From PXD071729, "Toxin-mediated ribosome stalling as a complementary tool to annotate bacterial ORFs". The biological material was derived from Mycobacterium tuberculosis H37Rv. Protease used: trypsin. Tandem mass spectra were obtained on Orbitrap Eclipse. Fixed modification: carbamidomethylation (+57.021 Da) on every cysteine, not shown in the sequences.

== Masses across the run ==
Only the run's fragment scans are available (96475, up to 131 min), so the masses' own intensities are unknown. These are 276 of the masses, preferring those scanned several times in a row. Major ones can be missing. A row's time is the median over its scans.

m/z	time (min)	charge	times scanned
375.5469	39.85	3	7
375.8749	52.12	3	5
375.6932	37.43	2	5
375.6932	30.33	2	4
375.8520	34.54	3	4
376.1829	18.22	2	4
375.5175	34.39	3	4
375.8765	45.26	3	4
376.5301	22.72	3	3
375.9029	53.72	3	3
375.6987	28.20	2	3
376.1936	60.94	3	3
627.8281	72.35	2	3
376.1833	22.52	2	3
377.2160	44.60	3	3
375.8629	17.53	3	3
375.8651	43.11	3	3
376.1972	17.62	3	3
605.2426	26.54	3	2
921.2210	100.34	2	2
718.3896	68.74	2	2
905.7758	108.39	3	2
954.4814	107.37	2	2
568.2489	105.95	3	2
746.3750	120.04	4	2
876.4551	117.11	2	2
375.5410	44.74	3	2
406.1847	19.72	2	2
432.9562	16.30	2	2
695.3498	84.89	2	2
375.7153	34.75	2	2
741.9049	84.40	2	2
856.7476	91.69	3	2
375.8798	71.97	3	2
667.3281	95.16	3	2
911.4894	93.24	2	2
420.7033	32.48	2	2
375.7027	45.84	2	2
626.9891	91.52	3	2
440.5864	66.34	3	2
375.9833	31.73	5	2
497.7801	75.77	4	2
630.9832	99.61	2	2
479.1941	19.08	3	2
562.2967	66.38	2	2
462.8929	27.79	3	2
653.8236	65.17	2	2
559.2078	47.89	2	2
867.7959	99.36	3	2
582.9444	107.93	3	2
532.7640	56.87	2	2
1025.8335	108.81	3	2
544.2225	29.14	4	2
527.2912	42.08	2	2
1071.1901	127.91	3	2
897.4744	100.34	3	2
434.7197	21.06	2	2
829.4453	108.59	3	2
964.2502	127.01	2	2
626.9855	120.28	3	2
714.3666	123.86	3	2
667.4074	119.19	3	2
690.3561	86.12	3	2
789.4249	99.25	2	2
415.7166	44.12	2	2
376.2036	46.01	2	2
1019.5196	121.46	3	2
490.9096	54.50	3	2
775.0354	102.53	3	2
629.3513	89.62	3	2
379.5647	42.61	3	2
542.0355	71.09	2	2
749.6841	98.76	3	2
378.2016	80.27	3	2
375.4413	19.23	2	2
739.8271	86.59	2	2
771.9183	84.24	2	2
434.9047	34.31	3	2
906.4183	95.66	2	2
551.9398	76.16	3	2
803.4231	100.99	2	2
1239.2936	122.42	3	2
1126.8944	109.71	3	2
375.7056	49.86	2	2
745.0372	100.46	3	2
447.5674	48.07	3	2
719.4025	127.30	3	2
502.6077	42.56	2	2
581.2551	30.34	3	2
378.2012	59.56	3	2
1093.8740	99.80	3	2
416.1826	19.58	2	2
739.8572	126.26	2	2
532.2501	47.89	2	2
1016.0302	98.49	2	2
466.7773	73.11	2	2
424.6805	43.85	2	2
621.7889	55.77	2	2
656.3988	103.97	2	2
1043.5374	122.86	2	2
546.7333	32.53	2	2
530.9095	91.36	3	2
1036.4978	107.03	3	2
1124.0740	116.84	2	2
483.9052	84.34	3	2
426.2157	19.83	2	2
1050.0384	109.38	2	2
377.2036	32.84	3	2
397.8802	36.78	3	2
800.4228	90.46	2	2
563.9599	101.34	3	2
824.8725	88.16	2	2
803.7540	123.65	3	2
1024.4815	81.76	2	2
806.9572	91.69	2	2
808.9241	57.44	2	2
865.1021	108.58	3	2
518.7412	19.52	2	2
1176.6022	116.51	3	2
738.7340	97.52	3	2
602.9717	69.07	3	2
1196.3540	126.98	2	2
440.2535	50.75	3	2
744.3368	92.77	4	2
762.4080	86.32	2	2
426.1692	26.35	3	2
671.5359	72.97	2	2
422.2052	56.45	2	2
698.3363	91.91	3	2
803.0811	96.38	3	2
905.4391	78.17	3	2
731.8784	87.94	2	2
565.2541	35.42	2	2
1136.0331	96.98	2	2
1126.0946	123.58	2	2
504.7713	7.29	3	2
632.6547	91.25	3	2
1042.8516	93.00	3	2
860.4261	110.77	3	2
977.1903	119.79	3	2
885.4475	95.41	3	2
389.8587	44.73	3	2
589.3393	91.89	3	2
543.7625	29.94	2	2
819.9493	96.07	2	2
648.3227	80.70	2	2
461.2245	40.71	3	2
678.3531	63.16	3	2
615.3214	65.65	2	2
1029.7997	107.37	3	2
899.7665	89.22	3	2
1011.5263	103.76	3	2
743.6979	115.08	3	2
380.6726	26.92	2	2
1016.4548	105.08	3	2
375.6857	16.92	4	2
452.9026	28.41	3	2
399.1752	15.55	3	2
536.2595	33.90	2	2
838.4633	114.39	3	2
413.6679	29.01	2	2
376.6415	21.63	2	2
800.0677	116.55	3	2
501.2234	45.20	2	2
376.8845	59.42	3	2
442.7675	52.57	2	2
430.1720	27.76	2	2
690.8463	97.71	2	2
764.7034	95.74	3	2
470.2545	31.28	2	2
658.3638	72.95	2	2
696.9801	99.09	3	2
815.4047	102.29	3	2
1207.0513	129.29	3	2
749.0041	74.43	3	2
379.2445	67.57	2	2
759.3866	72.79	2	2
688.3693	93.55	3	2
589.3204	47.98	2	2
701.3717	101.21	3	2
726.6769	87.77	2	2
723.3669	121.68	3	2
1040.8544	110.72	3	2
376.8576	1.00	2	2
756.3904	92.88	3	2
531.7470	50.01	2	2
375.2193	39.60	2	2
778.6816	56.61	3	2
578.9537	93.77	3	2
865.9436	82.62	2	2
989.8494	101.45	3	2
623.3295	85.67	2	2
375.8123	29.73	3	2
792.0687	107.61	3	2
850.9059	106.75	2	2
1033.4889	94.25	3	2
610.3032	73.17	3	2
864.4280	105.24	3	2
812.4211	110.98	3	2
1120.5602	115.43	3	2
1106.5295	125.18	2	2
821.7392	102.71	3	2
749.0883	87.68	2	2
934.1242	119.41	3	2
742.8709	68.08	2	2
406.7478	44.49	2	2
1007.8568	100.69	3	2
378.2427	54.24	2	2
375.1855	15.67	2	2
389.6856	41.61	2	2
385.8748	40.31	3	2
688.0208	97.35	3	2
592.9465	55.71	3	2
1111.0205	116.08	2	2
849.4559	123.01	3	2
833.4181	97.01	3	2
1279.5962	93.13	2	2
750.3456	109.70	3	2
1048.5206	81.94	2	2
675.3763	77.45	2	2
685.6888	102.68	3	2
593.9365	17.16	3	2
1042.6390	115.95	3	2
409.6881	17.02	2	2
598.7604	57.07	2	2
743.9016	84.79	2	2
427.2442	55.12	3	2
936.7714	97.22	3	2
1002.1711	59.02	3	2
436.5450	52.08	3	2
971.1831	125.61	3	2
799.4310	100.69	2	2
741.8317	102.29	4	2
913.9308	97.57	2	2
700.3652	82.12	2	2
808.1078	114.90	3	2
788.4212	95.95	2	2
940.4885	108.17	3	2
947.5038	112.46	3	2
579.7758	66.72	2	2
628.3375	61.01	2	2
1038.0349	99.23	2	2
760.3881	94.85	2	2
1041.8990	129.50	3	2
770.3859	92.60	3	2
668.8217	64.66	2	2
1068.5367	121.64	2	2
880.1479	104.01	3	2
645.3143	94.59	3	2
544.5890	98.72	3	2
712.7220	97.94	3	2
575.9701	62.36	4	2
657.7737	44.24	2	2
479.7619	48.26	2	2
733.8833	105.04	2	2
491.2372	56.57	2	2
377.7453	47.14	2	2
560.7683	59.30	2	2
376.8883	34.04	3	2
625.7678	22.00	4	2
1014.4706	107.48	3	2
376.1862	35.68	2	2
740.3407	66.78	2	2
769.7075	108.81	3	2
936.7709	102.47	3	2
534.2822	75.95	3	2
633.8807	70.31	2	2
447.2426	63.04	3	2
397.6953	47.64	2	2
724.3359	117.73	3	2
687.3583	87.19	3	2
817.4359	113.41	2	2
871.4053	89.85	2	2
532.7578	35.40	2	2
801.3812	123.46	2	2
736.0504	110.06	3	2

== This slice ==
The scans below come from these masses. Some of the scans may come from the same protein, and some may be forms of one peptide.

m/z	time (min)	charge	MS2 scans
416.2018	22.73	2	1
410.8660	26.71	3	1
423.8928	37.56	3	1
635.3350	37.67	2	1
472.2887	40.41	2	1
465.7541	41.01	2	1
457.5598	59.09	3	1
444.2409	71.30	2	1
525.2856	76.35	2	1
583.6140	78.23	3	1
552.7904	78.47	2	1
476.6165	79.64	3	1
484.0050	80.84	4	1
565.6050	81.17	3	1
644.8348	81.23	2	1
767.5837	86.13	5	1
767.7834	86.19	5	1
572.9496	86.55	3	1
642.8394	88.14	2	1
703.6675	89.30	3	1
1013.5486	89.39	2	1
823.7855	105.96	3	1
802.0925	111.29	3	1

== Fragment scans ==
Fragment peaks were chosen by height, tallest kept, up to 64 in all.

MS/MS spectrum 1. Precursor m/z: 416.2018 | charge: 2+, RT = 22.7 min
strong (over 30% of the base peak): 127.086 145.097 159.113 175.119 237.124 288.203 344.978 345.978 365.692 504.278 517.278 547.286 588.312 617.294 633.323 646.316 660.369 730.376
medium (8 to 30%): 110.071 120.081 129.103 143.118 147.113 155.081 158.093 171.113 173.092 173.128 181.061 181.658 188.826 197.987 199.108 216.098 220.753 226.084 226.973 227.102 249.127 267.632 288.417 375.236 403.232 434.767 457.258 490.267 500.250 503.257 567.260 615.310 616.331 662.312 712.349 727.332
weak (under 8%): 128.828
Best hit: NEANDLR
How sure: confident
Source protein: Uncharacterized protein Rv2082 (Rv2082, Q10690)
Peak labels: 175.119 -> y_1 +R, 288.203 -> y_2 +L, 403.232 -> y_3 +D, 517.278 -> y_4 +N, 588.312 -> y_5 +A, 158.093 -> y_1-NH3, 500.250 -> y_4-NH3, 226.084 -> b_2-H2O, 216.098 -> a_2

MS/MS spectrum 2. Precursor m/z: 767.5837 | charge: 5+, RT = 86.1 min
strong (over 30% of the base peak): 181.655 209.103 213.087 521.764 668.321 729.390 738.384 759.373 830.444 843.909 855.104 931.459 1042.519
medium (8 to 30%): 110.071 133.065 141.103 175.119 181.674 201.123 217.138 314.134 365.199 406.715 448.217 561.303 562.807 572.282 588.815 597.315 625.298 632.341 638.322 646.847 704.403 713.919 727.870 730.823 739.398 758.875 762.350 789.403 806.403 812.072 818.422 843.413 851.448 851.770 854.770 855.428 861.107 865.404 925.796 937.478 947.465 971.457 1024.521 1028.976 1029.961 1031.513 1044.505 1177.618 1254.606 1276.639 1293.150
Best hit: HATVTDLLGTTTVAAAHHPHGYLSQPDPDTPALTGDR
How sure: fairly confident
Source protein: Uncharacterized protein Rv2082 (Rv2082, Q10690)
Peak labels: 175.119 -> y_1 +R, 448.217 -> y_4 +TGD, 561.303 -> y_5 +L, 632.341 -> y_6 +A, 729.390 -> y_7 +P, 365.199 -> y_7^2+, 830.444 -> y_8 +T, 1042.519 -> y_10 +PD, 521.764 -> y_10^2+, 1254.606 -> y_12 +PD, 209.103 -> b_2 +HA, 625.298 -> b_6, 738.384 -> b_7 +L, 931.459 -> b_27^3+, 406.715 -> y_8-H2O^2+, 1024.521 -> y_10-H2O, 597.315 -> b_12-H2O^2+, 646.847 -> b_13-H2O^2+, 201.123 -> internal-TV, 213.087 -> internal-PD, 314.134 -> internal-PDT, 110.071 -> imm(H)

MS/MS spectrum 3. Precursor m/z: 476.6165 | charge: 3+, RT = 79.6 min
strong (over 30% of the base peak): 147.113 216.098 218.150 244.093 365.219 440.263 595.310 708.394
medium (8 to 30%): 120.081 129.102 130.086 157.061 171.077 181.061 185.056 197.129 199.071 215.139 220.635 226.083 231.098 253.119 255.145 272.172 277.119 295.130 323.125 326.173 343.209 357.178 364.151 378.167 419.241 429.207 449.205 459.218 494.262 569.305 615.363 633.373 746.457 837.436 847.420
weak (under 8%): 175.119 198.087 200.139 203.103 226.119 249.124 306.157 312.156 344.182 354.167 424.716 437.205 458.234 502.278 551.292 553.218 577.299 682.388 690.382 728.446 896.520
Best hit: LPAHITLLEPAPR
How sure: confident
Source protein: Uncharacterized protein Rv2082 (Rv2082, Q10690)
Peak labels: 175.119 -> y_1 +R, 272.172 -> y_2 +P, 343.209 -> y_3 +A, 440.263 -> y_4 +P, 220.635 -> y_4^2+, 569.305 -> y_5 +E, 682.388 -> y_6 +L, 896.520 -> y_8 +TL, 419.241 -> b_4, 633.373 -> b_6 +IT, 746.457 -> b_7 +L, 255.145 -> y_2-NH3, 551.292 -> y_5-H2O, 615.363 -> b_6-H2O, 728.446 -> b_7-H2O, 306.157 -> internal-PAH

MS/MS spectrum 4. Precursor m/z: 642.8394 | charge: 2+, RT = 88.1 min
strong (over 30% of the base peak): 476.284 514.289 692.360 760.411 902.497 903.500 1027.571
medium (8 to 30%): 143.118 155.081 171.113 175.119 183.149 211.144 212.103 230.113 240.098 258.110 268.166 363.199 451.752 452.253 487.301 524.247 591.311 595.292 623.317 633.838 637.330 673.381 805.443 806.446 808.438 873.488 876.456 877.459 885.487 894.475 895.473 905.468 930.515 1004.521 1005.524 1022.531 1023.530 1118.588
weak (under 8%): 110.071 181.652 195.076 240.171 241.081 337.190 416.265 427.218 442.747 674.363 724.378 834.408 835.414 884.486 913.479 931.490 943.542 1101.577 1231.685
Best hit: QEPGLSWAAGLR
How sure: confident
Source protein: Uncharacterized protein Rv2082 (Rv2082, Q10690)
Peak labels: 175.119 -> y_1 +R, 416.265 -> y_4 +AGL, 487.301 -> y_5 +A, 673.381 -> y_6 +W, 337.190 -> y_6^2+, 760.411 -> y_7 +S, 873.488 -> y_8 +L, 930.515 -> y_9 +G, 1027.571 -> y_10 +P, 514.289 -> y_10^2+, 258.110 -> b_2 +QE, 913.479 -> y_9-NH3, 240.098 -> b_2-H2O, 241.081 -> b_2-NH3, 230.113 -> a_2, 633.838 -> prec-H2O^2+, 268.166 -> internal-PGL
Apparently also in the isolation window: VASDLHALSQPLTDLSTR (3+), giving 171.113 -> b_2, 363.199 -> y_3, 476.284 -> y_4, 591.311 -> y_5, 623.317 -> b_6, 692.360 -> y_6, 805.443 -> y_7, 894.475 -> b_9, 902.497 -> y_8, 1022.531 -> b_10

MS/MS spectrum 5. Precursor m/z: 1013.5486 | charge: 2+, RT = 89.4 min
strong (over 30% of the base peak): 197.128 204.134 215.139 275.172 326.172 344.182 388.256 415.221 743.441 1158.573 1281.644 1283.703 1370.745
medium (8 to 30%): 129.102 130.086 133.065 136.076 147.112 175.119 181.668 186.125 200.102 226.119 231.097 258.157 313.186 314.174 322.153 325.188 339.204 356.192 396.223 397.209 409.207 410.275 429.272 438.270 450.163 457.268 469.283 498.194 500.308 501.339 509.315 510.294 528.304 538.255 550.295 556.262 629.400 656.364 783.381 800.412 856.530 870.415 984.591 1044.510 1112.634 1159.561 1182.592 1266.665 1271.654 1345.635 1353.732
Best hit: LTEIAQSGNQQINQILAGK
How sure: confident
Source protein: Uncharacterized protein Rv2082 (Rv2082, Q10690)
Peak labels: 147.112 -> y_1 +K, 204.134 -> y_2 +G, 275.172 -> y_3 +A, 388.256 -> y_4 +L, 501.339 -> y_5 +I, 629.400 -> y_6 +Q, 743.441 -> y_7 +N, 856.530 -> y_8 +I, 984.591 -> y_9 +Q, 1112.634 -> y_10 +Q, 1283.703 -> y_12 +GN, 1370.745 -> y_13 +S, 215.139 -> b_2 +LT, 344.182 -> b_3 +E, 457.268 -> b_4 +I, 528.304 -> b_5 +A, 656.364 -> b_6 +Q, 800.412 -> b_8 +SG, 129.102 -> y_1-H2O, 130.086 -> y_1-NH3, 186.125 -> y_2-H2O, 1266.665 -> y_12-NH3, 1353.732 -> y_13-NH3, 197.128 -> b_2-H2O, 326.172 -> b_3-H2O, 510.294 -> b_5-H2O, 783.381 -> b_8-NH3, 429.272 -> a_4, 500.308 -> a_5, 200.102 -> internal-AQ, 231.097 -> internal-TE, 313.186 -> internal-IAQ, 314.174 -> internal-EIA, 356.192 -> internal-QIN, 415.221 -> internal-TEIA

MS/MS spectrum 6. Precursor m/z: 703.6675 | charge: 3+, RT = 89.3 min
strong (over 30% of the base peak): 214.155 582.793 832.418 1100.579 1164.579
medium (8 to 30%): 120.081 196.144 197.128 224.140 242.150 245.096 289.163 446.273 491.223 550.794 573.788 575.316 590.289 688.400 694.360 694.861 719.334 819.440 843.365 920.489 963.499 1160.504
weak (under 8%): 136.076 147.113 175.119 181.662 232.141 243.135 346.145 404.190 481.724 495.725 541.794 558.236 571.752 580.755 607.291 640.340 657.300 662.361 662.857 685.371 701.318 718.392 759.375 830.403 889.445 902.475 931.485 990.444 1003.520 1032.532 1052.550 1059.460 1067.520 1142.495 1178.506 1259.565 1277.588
Best hit: GYAHEVGEFSTVLEVSDGGR
How sure: confident
Source protein: N-acetyltransferase Eis (eis, P9WFK7)
Peak labels: 175.119 -> y_1 +R, 232.141 -> y_2 +G, 289.163 -> y_3 +G, 404.190 -> y_4 +D, 491.223 -> y_5 +S, 590.289 -> y_6 +V, 719.334 -> y_7 +E, 832.418 -> y_8 +L, 931.485 -> y_9 +V, 1032.532 -> y_10 +T, 558.236 -> b_5, 657.300 -> b_6 +V, 843.365 -> b_8 +GE, 990.444 -> b_9 +F, 495.725 -> b_9^2+, 1178.506 -> b_11 +ST, 1277.588 -> b_12 +V, 701.318 -> y_7-H2O, 1059.460 -> b_10-H2O, 1160.504 -> b_11-H2O, 580.755 -> b_11-H2O^2+, 1259.565 -> b_12-H2O, 120.081 -> imm(F), 136.076 -> imm(Y)
Apparently also in the isolation window: QLPM[Oxidation]TMLETIGR (2+), giving 242.150 -> b_2, 446.273 -> y_4, 575.316 -> y_5, 688.400 -> y_6, 819.440 -> y_7, 920.489 -> y_8, 1067.520 -> y_9, 1164.579 -> y_10

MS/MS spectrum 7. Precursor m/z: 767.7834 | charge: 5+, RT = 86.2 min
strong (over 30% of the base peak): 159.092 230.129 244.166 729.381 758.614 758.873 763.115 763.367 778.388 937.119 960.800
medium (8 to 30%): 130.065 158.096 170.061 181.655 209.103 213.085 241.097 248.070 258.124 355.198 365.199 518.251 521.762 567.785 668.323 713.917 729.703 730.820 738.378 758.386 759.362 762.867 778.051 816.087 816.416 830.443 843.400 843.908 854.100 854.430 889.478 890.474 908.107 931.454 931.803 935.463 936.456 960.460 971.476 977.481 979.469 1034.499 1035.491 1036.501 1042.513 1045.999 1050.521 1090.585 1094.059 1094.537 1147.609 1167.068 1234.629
Best hit: HATVTDLLGTTTVAAAHHPHGYLSQPDPDTPALTGDR picked at isotope +1
How sure: tentative
Source protein: Uncharacterized protein Rv2082 (Rv2082, Q10690), if the peptide is right
Peak labels: 729.381 -> y_7, 365.199 -> y_7^2+, 830.443 -> y_8 +T, 1042.513 -> y_10 +PD, 521.762 -> y_10^2+, 209.103 -> b_2 +HA, 738.378 -> b_7, 931.454 -> b_27^3+, 890.474 -> b_9-H2O

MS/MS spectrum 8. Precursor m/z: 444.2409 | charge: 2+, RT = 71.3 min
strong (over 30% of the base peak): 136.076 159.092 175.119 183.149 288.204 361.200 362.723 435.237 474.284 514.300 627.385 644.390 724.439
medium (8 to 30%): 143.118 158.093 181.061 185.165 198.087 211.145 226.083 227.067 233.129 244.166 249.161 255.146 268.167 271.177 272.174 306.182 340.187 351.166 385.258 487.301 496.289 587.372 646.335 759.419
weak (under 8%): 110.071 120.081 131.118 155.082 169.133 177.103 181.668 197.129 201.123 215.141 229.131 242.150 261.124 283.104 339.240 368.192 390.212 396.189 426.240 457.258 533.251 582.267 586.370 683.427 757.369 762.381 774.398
Best hit: QDGLWLR
How sure: confident
Source protein: N-acetyltransferase Eis (eis, P9WFK7)
Peak labels: 175.119 -> y_1 +R, 288.204 -> y_2 +L, 474.284 -> y_3 +W, 587.372 -> y_4 +L, 644.390 -> y_5 +G, 759.419 -> y_6 +D, 158.093 -> y_1-NH3, 271.177 -> y_2-NH3, 457.258 -> y_3-NH3, 226.083 -> b_2-H2O, 227.067 -> b_2-NH3, 283.104 -> b_3-H2O, 396.189 -> b_4-H2O, 582.267 -> b_5-H2O, 435.237 -> prec-H2O^2+, 159.092 -> imm(W)
Apparently also in the isolation window: YPIELPR (2+), giving 261.124 -> b_2, 272.174 -> y_2, 385.258 -> y_3, 514.300 -> y_4, 627.385 -> y_5, 724.439 -> y_6

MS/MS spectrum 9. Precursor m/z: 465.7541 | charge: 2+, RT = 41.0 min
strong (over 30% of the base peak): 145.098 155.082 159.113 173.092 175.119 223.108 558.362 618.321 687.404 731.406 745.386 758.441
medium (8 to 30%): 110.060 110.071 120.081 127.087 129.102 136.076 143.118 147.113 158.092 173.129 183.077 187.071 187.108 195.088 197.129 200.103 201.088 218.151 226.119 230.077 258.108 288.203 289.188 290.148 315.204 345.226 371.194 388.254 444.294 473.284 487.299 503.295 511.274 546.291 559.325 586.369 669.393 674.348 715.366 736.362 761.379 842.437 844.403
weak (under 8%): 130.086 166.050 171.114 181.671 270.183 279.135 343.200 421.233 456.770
Best hit: GIADAAVSAR
How sure: tentative
Alternatives: SVGVSWPAK - doubtful
Another sequence also explains some of the peaks.
Source protein: Probable conserved integral membrane protein (Rv2395, P71749), if the peptide is right
Peak labels (best match): 175.119 -> y_1 +R, 503.295 -> y_5, 171.114 -> b_2 +GI, 158.092 -> y_1-NH3, 143.118 -> a_2
Apparently also in the isolation window: ATAEGLVAAK (2+), giving 147.113 -> y_1, 173.092 -> b_2, 218.151 -> y_2, 289.188 -> y_3, 388.254 -> y_4, 558.362 -> y_6, 687.404 -> y_7, 758.441 -> y_8

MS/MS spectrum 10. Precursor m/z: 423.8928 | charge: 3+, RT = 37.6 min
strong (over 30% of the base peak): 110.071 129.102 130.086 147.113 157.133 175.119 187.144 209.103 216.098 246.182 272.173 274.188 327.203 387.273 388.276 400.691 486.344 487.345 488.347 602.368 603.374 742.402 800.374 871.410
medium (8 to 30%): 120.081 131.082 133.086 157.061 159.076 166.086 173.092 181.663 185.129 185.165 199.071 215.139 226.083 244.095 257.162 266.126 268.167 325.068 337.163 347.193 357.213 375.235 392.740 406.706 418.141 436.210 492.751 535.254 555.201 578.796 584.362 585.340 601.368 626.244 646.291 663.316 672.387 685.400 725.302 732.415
Best hit: LATIAHQCEVK
How sure: confident
Source protein: Uncharacterized protein Rv2082 (Rv2082, Q10690)
Peak labels: 147.113 -> y_1 +K, 246.182 -> y_2 +V, 535.254 -> y_4 +CE, 663.316 -> y_5 +Q, 800.374 -> y_6 +H, 400.691 -> y_6^2+, 871.410 -> y_7 +A, 436.210 -> y_7^2+, 492.751 -> y_8^2+ +I, 578.796 -> y_10^2+ +AT, 185.129 -> b_2 +LA, 129.102 -> y_1-H2O, 130.086 -> y_1-NH3, 357.213 -> y_3-H2O, 646.291 -> y_5-NH3, 268.167 -> b_3-H2O, 157.133 -> a_2, 337.163 -> internal-AHQ, 418.141 -> internal-QCE, 555.201 -> internal-HQCE, 110.071 -> imm(H)

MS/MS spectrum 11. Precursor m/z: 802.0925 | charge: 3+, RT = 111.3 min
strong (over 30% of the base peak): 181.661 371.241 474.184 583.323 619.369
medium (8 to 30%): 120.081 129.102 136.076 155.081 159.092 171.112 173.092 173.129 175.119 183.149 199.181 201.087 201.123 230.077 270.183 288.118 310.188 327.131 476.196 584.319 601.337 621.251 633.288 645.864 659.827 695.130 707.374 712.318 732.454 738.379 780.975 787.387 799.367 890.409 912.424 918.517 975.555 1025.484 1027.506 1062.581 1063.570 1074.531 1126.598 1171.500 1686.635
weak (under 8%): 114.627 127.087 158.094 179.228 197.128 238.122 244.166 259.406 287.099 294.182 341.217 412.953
Best hit: DNGQTTLLVTDLASGWIPPHIR
How sure: fairly confident
Source protein: Uncharacterized protein Rv2082 (Rv2082, Q10690)
Peak labels: 175.119 -> y_1 +R, 619.369 -> y_5, 310.188 -> y_5^2+, 732.454 -> y_6 +I, 975.555 -> y_8 +GW, 1062.581 -> y_9 +S, 230.077 -> b_2 +DN, 287.099 -> b_3 +G, 158.094 -> y_1-NH3, 159.092 -> imm(W)
Apparently also in the isolation window: VLGAWPITAAFPGGDE (2+), giving 270.183 -> b_3, 341.217 -> b_4, 474.184 -> y_5, 621.251 -> y_6

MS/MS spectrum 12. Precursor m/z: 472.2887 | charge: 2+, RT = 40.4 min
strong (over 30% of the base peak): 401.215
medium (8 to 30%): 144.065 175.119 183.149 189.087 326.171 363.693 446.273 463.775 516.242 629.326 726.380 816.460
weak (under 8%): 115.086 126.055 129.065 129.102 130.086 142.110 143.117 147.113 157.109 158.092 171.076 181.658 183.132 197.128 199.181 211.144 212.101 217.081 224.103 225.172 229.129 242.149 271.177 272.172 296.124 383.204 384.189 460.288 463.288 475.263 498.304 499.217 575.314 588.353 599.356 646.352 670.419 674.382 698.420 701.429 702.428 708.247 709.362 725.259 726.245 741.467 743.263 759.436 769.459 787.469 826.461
Best hit: RILDTVAR
How sure: confident
Source protein: Uncharacterized protein Rv2082 (Rv2082, Q10690)
Peak labels: 175.119 -> y_1 +R, 446.273 -> y_4 +TVA, 674.382 -> y_6 +LD, 787.469 -> y_7 +I, 498.304 -> b_4, 599.356 -> b_5 +T, 698.420 -> b_6 +V, 769.459 -> b_7 +A, 157.109 -> y_1-H2O, 158.092 -> y_1-NH3, 229.129 -> y_2-NH3, 741.467 -> a_7, 463.288 -> prec-H2O^2+, 463.775 -> prec-NH3^2+
Apparently also in the isolation window: DTPLDPER (2+), giving 217.081 -> b_2, 401.215 -> y_3, 516.242 -> y_4, 629.326 -> y_5, 726.380 -> y_6

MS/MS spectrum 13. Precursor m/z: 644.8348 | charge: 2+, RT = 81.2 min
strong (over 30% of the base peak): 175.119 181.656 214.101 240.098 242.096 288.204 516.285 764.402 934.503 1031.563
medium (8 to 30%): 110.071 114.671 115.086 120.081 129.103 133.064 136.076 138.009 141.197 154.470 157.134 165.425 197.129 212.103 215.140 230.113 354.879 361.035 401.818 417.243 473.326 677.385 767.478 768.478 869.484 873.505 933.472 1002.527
Against scan 4, this peptide measures about 3.99 Da heavier. Shared peaks include scan 4's y_1. Shifted by that mass, divided by the ion's charge: that scan's y_7 to 764.402, y_9 to 934.503, y_10 to 1031.563, y_10^2+ to 516.285.
Best hit: QEPGLSW[Trp->Kynurenin]AAGLR
How sure: leaning
Source protein: Uncharacterized protein Rv2082 (Rv2082, Q10690), if the peptide is right
Peak labels: 175.119 -> y_1 +R, 288.204 -> y_2 +L, 764.402 -> y_7, 934.503 -> y_9 +GL, 1031.563 -> y_10 +P, 516.285 -> y_10^2+, 240.098 -> b_2-H2O, 230.113 -> a_2

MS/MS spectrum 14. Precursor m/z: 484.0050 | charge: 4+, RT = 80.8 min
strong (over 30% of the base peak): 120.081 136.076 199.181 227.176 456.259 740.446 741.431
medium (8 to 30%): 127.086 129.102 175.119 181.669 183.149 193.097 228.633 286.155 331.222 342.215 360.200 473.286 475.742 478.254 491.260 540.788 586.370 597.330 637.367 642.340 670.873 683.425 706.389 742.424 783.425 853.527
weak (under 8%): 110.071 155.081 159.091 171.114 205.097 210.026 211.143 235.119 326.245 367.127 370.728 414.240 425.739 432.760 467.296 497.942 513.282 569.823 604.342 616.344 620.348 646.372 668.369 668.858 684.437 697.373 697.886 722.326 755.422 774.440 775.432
Best hit: FGYGPATTLHELTVDRR
How sure: confident
Source protein: N-acetyltransferase Eis (eis, P9WFK7)
Peak labels: 175.119 -> y_1 +R, 331.222 -> y_2 +R, 646.372 -> y_5 +TVD, 513.282 -> y_8^2+ +HEL, 569.823 -> y_9^2+ +L, 620.348 -> y_10^2+ +T, 670.873 -> y_11^2+ +T, 706.389 -> y_12^2+ +A, 783.425 -> y_14^2+ +GP, 205.097 -> b_2 +FG, 741.431 -> y_6-H2O, 742.424 -> y_6-NH3, 697.373 -> y_12-H2O^2+, 697.886 -> y_12-NH3^2+, 110.071 -> imm(H), 120.081 -> imm(F), 136.076 -> imm(Y)
Apparently also in the isolation window: LLGPLLQGR (2+), giving 227.176 -> b_2, 360.200 -> y_3, 473.286 -> y_4, 586.370 -> y_5, 683.425 -> y_6, 740.446 -> y_7, 853.527 -> y_8

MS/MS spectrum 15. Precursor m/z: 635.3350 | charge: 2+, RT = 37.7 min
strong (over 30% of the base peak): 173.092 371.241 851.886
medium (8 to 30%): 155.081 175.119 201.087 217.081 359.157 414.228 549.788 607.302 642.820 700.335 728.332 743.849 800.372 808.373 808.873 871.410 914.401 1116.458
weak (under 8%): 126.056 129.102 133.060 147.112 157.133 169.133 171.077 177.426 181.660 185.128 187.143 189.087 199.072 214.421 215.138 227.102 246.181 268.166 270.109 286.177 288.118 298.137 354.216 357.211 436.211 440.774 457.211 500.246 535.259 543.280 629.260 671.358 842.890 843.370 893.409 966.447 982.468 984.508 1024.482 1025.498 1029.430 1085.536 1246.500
Same neutral mass as scan 10, at another charge and at about the same time. Recurring here: scan 10's b_2, y_1, y_2, y_4, y_6, y_7 and y_7^2+.
Best hit: LATIAHQCEVK
How sure: confident
Source protein: Uncharacterized protein Rv2082 (Rv2082, Q10690)
Peak labels: 147.112 -> y_1 +K, 246.181 -> y_2 +V, 535.259 -> y_4 +CE, 800.372 -> y_6 +HQ, 871.410 -> y_7 +A, 436.211 -> y_7^2+, 984.508 -> y_8 +I, 1085.536 -> y_9 +T, 543.280 -> y_9^2+, 185.128 -> b_2 +LA, 286.177 -> b_3 +T, 1024.482 -> b_9, 129.102 -> y_1-H2O, 357.211 -> y_3-H2O, 268.166 -> b_3-H2O, 157.133 -> a_2

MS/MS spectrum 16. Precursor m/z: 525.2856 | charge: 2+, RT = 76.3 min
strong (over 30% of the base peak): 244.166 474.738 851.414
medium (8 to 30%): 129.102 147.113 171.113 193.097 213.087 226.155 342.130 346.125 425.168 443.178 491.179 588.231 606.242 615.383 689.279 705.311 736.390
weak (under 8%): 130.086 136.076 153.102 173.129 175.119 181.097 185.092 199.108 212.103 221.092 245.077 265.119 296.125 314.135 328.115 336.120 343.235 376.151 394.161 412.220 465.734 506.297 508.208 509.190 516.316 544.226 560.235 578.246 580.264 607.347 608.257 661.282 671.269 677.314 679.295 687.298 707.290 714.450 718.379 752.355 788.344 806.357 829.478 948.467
Best hit: GYDVVILDR
How sure: fairly confident
Source protein: Thymidylate kinase (tmk, P9WKE1)
Peak labels: 175.119 -> y_1 +R, 516.316 -> y_4 +ILD, 615.383 -> y_5 +V, 714.450 -> y_6 +V, 829.478 -> y_7 +D, 221.092 -> b_2 +GY, 336.120 -> b_3 +D, 193.097 -> a_2, 136.076 -> imm(Y)

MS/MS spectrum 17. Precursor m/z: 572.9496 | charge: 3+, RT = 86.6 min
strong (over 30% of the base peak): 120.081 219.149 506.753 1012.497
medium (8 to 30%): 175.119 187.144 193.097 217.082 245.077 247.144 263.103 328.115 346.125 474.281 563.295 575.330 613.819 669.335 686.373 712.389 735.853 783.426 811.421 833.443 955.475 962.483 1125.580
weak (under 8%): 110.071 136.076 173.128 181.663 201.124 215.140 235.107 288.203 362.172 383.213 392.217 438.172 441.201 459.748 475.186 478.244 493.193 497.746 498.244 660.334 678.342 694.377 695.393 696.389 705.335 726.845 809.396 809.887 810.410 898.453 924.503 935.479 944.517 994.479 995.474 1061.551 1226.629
Best hit: VFDETIGGDAHTWLR
How sure: confident
Source protein: Uncharacterized protein Rv2082 (Rv2082, Q10690)
Peak labels: 175.119 -> y_1 +R, 288.203 -> y_2 +L, 474.281 -> y_3 +W, 575.330 -> y_4 +T, 712.389 -> y_5 +H, 783.426 -> y_6 +A, 392.217 -> y_6^2+, 898.453 -> y_7 +D, 955.475 -> y_8 +G, 478.244 -> y_8^2+, 1012.497 -> y_9 +G, 506.753 -> y_9^2+, 1125.580 -> y_10 +I, 563.295 -> y_10^2+, 1226.629 -> y_11 +T, 613.819 -> y_11^2+, 678.342 -> y_12^2+ +E, 735.853 -> y_13^2+ +D, 247.144 -> b_2 +VF, 362.172 -> b_3 +D, 694.377 -> y_5-H2O, 383.213 -> y_6-H2O^2+, 994.479 -> y_9-H2O, 995.474 -> y_9-NH3, 497.746 -> y_9-H2O^2+, 498.244 -> y_9-NH3^2+, 669.335 -> y_12-H2O^2+, 726.845 -> y_13-H2O^2+, 219.149 -> a_2, 187.144 -> internal-TI-CO, 215.140 -> internal-TI, 217.082 -> internal-DE-CO, 235.107 -> internal-FD-CO, 245.077 -> internal-DE, 263.103 -> internal-FD, 328.115 -> internal-DET-H2O, 346.125 -> internal-DET, 493.193 -> internal-FDET, 110.071 -> imm(H), 120.081 -> imm(F)
Apparently also in the isolation window: AGADGVDAVEFGFVAHR (3+), giving 686.373 -> y_6, 833.443 -> y_7, 962.483 -> y_8, 1061.551 -> y_9

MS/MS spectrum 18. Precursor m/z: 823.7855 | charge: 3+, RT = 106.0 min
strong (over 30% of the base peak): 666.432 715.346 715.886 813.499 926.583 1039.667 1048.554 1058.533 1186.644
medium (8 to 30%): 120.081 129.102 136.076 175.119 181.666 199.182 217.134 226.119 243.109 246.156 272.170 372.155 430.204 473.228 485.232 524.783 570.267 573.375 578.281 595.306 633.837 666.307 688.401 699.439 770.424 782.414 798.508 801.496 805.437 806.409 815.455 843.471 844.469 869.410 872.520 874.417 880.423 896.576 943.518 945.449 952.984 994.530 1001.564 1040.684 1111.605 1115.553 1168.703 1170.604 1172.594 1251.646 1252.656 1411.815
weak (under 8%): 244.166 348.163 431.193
Best hit: no reliable match
Some peaks fit a peptide that may have been co-isolated: VIRDEM[Oxidation]NAIGGQEILFPALLPR (3+), giving 175.119 -> y_1, 272.170 -> y_2, 666.432 -> y_6, 813.499 -> y_7, 926.583 -> y_8, 945.449 -> b_8, 1039.667 -> y_9, 1058.533 -> b_9, 1115.553 -> b_10, 1168.703 -> y_10

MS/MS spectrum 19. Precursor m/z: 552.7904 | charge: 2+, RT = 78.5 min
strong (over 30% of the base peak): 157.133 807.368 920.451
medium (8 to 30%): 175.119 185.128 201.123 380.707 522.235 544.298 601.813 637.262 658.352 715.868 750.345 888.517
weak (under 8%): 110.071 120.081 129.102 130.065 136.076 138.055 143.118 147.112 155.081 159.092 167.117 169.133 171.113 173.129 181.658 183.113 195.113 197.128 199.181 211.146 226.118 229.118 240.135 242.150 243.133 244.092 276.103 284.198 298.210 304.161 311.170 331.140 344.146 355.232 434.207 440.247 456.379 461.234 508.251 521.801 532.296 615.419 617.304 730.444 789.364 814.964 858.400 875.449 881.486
Best hit: ALIGLDSMER
How sure: confident
Source protein: N-acetyltransferase Eis (eis, P9WFK7)
Peak labels: 175.119 -> y_1 +R, 304.161 -> y_2 +E, 522.235 -> y_4 +SM, 637.262 -> y_5 +D, 750.345 -> y_6 +L, 807.368 -> y_7 +G, 920.451 -> y_8 +I, 185.128 -> b_2 +AL, 298.210 -> b_3 +I, 355.232 -> b_4 +G, 789.364 -> y_7-H2O, 167.117 -> b_2-H2O, 157.133 -> a_2, 143.118 -> internal-IG-CO, 171.113 -> internal-IG, 201.123 -> internal-LD-CO, 229.118 -> internal-LD, 284.198 -> internal-LIG

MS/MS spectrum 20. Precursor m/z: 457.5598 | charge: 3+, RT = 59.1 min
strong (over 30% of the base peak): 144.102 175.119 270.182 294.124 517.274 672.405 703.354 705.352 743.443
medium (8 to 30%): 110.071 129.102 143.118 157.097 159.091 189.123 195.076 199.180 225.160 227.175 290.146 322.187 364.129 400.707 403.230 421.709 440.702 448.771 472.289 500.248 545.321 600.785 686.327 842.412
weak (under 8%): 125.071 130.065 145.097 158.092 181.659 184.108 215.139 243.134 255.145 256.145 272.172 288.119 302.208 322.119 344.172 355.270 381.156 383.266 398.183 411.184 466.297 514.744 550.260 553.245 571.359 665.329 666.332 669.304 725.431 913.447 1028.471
Best hit: AVTADAHCALWR
How sure: confident
Source protein: N-acetyltransferase Eis (eis, P9WFK7)
Peak labels: 175.119 -> y_1 +R, 545.321 -> y_4 +ALW, 705.352 -> y_5 +C, 842.412 -> y_6 +H, 421.709 -> y_6^2+, 913.447 -> y_7 +A, 1028.471 -> y_8 +D, 514.744 -> y_8^2+, 550.260 -> y_9^2+ +A, 600.785 -> y_10^2+ +T, 158.092 -> y_1-NH3, 344.172 -> y_2-NH3, 143.118 -> a_2, 288.119 -> internal-TAD, 110.071 -> imm(H), 159.091 -> imm(W)
Apparently also in the isolation window: NPWNLDR (2+), giving 290.146 -> y_2, 398.183 -> b_3, 403.230 -> y_3, 517.274 -> y_4, 703.354 -> y_5

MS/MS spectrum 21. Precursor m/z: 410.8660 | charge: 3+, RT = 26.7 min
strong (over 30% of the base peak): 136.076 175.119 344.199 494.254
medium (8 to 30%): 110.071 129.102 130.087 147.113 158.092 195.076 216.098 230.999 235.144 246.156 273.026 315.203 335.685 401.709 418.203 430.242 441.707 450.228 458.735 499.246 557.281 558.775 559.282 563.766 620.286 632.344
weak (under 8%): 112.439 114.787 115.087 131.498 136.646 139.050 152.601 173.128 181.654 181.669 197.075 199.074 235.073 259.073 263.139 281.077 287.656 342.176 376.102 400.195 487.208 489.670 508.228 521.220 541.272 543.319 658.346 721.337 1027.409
Best hit: NEANDLRNER
How sure: confident
Source protein: Uncharacterized protein Rv2082 (Rv2082, Q10690)
Peak labels: 175.119 -> y_1 +R, 418.203 -> y_3 +NE, 287.656 -> y_4^2+ +R, 344.199 -> y_5^2+ +L, 401.709 -> y_6^2+ +D, 458.735 -> y_7^2+ +N, 494.254 -> y_8^2+ +A, 558.775 -> y_9^2+ +E, 158.092 -> y_1-NH3, 400.195 -> y_3-H2O, 557.281 -> y_4-NH3, 335.685 -> y_5-NH3^2+, 216.098 -> a_2

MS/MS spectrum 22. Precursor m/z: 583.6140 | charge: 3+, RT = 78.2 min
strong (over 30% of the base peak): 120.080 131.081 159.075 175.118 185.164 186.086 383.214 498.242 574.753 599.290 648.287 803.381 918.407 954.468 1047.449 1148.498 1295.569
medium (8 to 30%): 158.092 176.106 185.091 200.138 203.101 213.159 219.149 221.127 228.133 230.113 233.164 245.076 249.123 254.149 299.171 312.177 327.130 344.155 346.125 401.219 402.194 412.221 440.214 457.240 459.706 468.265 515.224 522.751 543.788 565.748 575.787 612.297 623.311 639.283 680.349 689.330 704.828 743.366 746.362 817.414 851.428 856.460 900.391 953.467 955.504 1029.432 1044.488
Best hit: VLSHDPGHHGRDEHR
How sure: doubtful
Alternatives: VFDETIGGDAHTW[Dioxidation]LR - doubtful
Another sequence also explains some of the peaks.
Peak labels (best match): 175.118 -> y_1 +R, 312.177 -> y_2 +H, 599.290 -> y_10^2+, 213.159 -> b_2 +VL, 158.092 -> y_1-NH3, 1295.569 -> y_11-NH3, 648.287 -> y_11-NH3^2+, 185.164 -> a_2

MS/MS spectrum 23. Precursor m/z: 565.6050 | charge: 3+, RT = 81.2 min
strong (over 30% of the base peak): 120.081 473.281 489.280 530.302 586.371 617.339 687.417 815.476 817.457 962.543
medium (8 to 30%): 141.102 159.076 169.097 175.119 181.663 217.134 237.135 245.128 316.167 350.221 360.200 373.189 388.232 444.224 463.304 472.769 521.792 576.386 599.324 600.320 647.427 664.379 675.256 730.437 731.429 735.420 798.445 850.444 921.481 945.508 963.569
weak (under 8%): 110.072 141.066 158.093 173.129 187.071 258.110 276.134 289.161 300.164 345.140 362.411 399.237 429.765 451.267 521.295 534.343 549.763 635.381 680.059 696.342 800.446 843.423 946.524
Best hit: SDQSEQVADAVNYLR
How sure: fairly confident
Source protein: Uncharacterized protein Rv2082 (Rv2082, Q10690)
Peak labels: 175.119 -> y_1 +R, 451.267 -> y_3 +YL, 664.379 -> y_5 +VN, 735.420 -> y_6 +A, 850.444 -> y_7 +D, 921.481 -> y_8 +A, 675.256 -> b_6, 158.093 -> y_1-NH3
Apparently also in the isolation window: VHLLLATQSLQTGGVR (3+), giving 237.135 -> b_2, 350.221 -> b_3, 388.232 -> y_4, 463.304 -> b_4, 489.280 -> y_5, 576.386 -> b_5, 617.339 -> y_6, 647.427 -> b_6, 817.457 -> y_8, 945.508 -> y_9, 963.569 -> b_9

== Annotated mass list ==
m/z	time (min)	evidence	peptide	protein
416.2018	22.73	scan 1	NEANDLR	Rv2082
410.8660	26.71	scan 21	NEANDLRNER	Rv2082
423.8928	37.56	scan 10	LATIAHQCEVK	Rv2082
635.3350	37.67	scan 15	LATIAHQCEVK	Rv2082
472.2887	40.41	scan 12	RILDTVAR	Rv2082
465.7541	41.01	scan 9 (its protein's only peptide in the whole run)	GIADAAVSAR (uncertain)	Probable conserved integral membrane protein (P71749), if the peptide is right (rests on one peptide)
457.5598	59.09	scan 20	AVTADAHCALWR	eis
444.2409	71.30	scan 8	QDGLWLR	eis
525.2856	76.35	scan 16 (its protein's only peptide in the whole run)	GYDVVILDR	tmk (rests on one peptide)
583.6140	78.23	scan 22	VLSHDPGHHGRDEHR (only a guess)	-
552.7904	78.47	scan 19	ALIGLDSMER	eis
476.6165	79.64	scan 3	LPAHITLLEPAPR	Rv2082
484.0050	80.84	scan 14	FGYGPATTLHELTVDRR	eis
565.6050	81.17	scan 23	SDQSEQVADAVNYLR	Rv2082
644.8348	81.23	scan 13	QEPGLSW[Trp->Kynurenin]AAGLR (uncertain)	Rv2082, if the peptide is right
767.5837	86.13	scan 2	HATVTDLLGTTTVAAAHHPHGYLSQPDPDTPALTGDR	Rv2082
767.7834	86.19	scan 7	HATVTDLLGTTTVAAAHHPHGYLSQPDPDTPALTGDR picked at isotope +1 (uncertain)	Rv2082, if the peptide is right
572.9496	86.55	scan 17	VFDETIGGDAHTWLR	Rv2082
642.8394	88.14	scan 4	QEPGLSWAAGLR	Rv2082
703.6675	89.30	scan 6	GYAHEVGEFSTVLEVSDGGR	eis
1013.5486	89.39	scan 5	LTEIAQSGNQQINQILAGK	Rv2082
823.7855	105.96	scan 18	unassigned	-
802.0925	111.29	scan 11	DNGQTTLLVTDLASGWIPPHIR	Rv2082

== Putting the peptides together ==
- Scans 1, 2, 3, 4, 5, 10, 11, 12, 15, 17, 21 and 23: 11 peptides of Uncharacterized protein Rv2082 (Rv2082, Q10690). These scans cover residues 42-51, 76-101, 104-122, 161-175, 518-572 and 575-611 of its 721 residues. Scans 7 and 13 may belong here too.
- Scans 6, 8, 14, 19 and 20: 5 peptides of N-acetyltransferase Eis (eis, P9WFK7). These scans cover residues 129-145, 243-264, 291-297 and 309-328 of its 402 residues.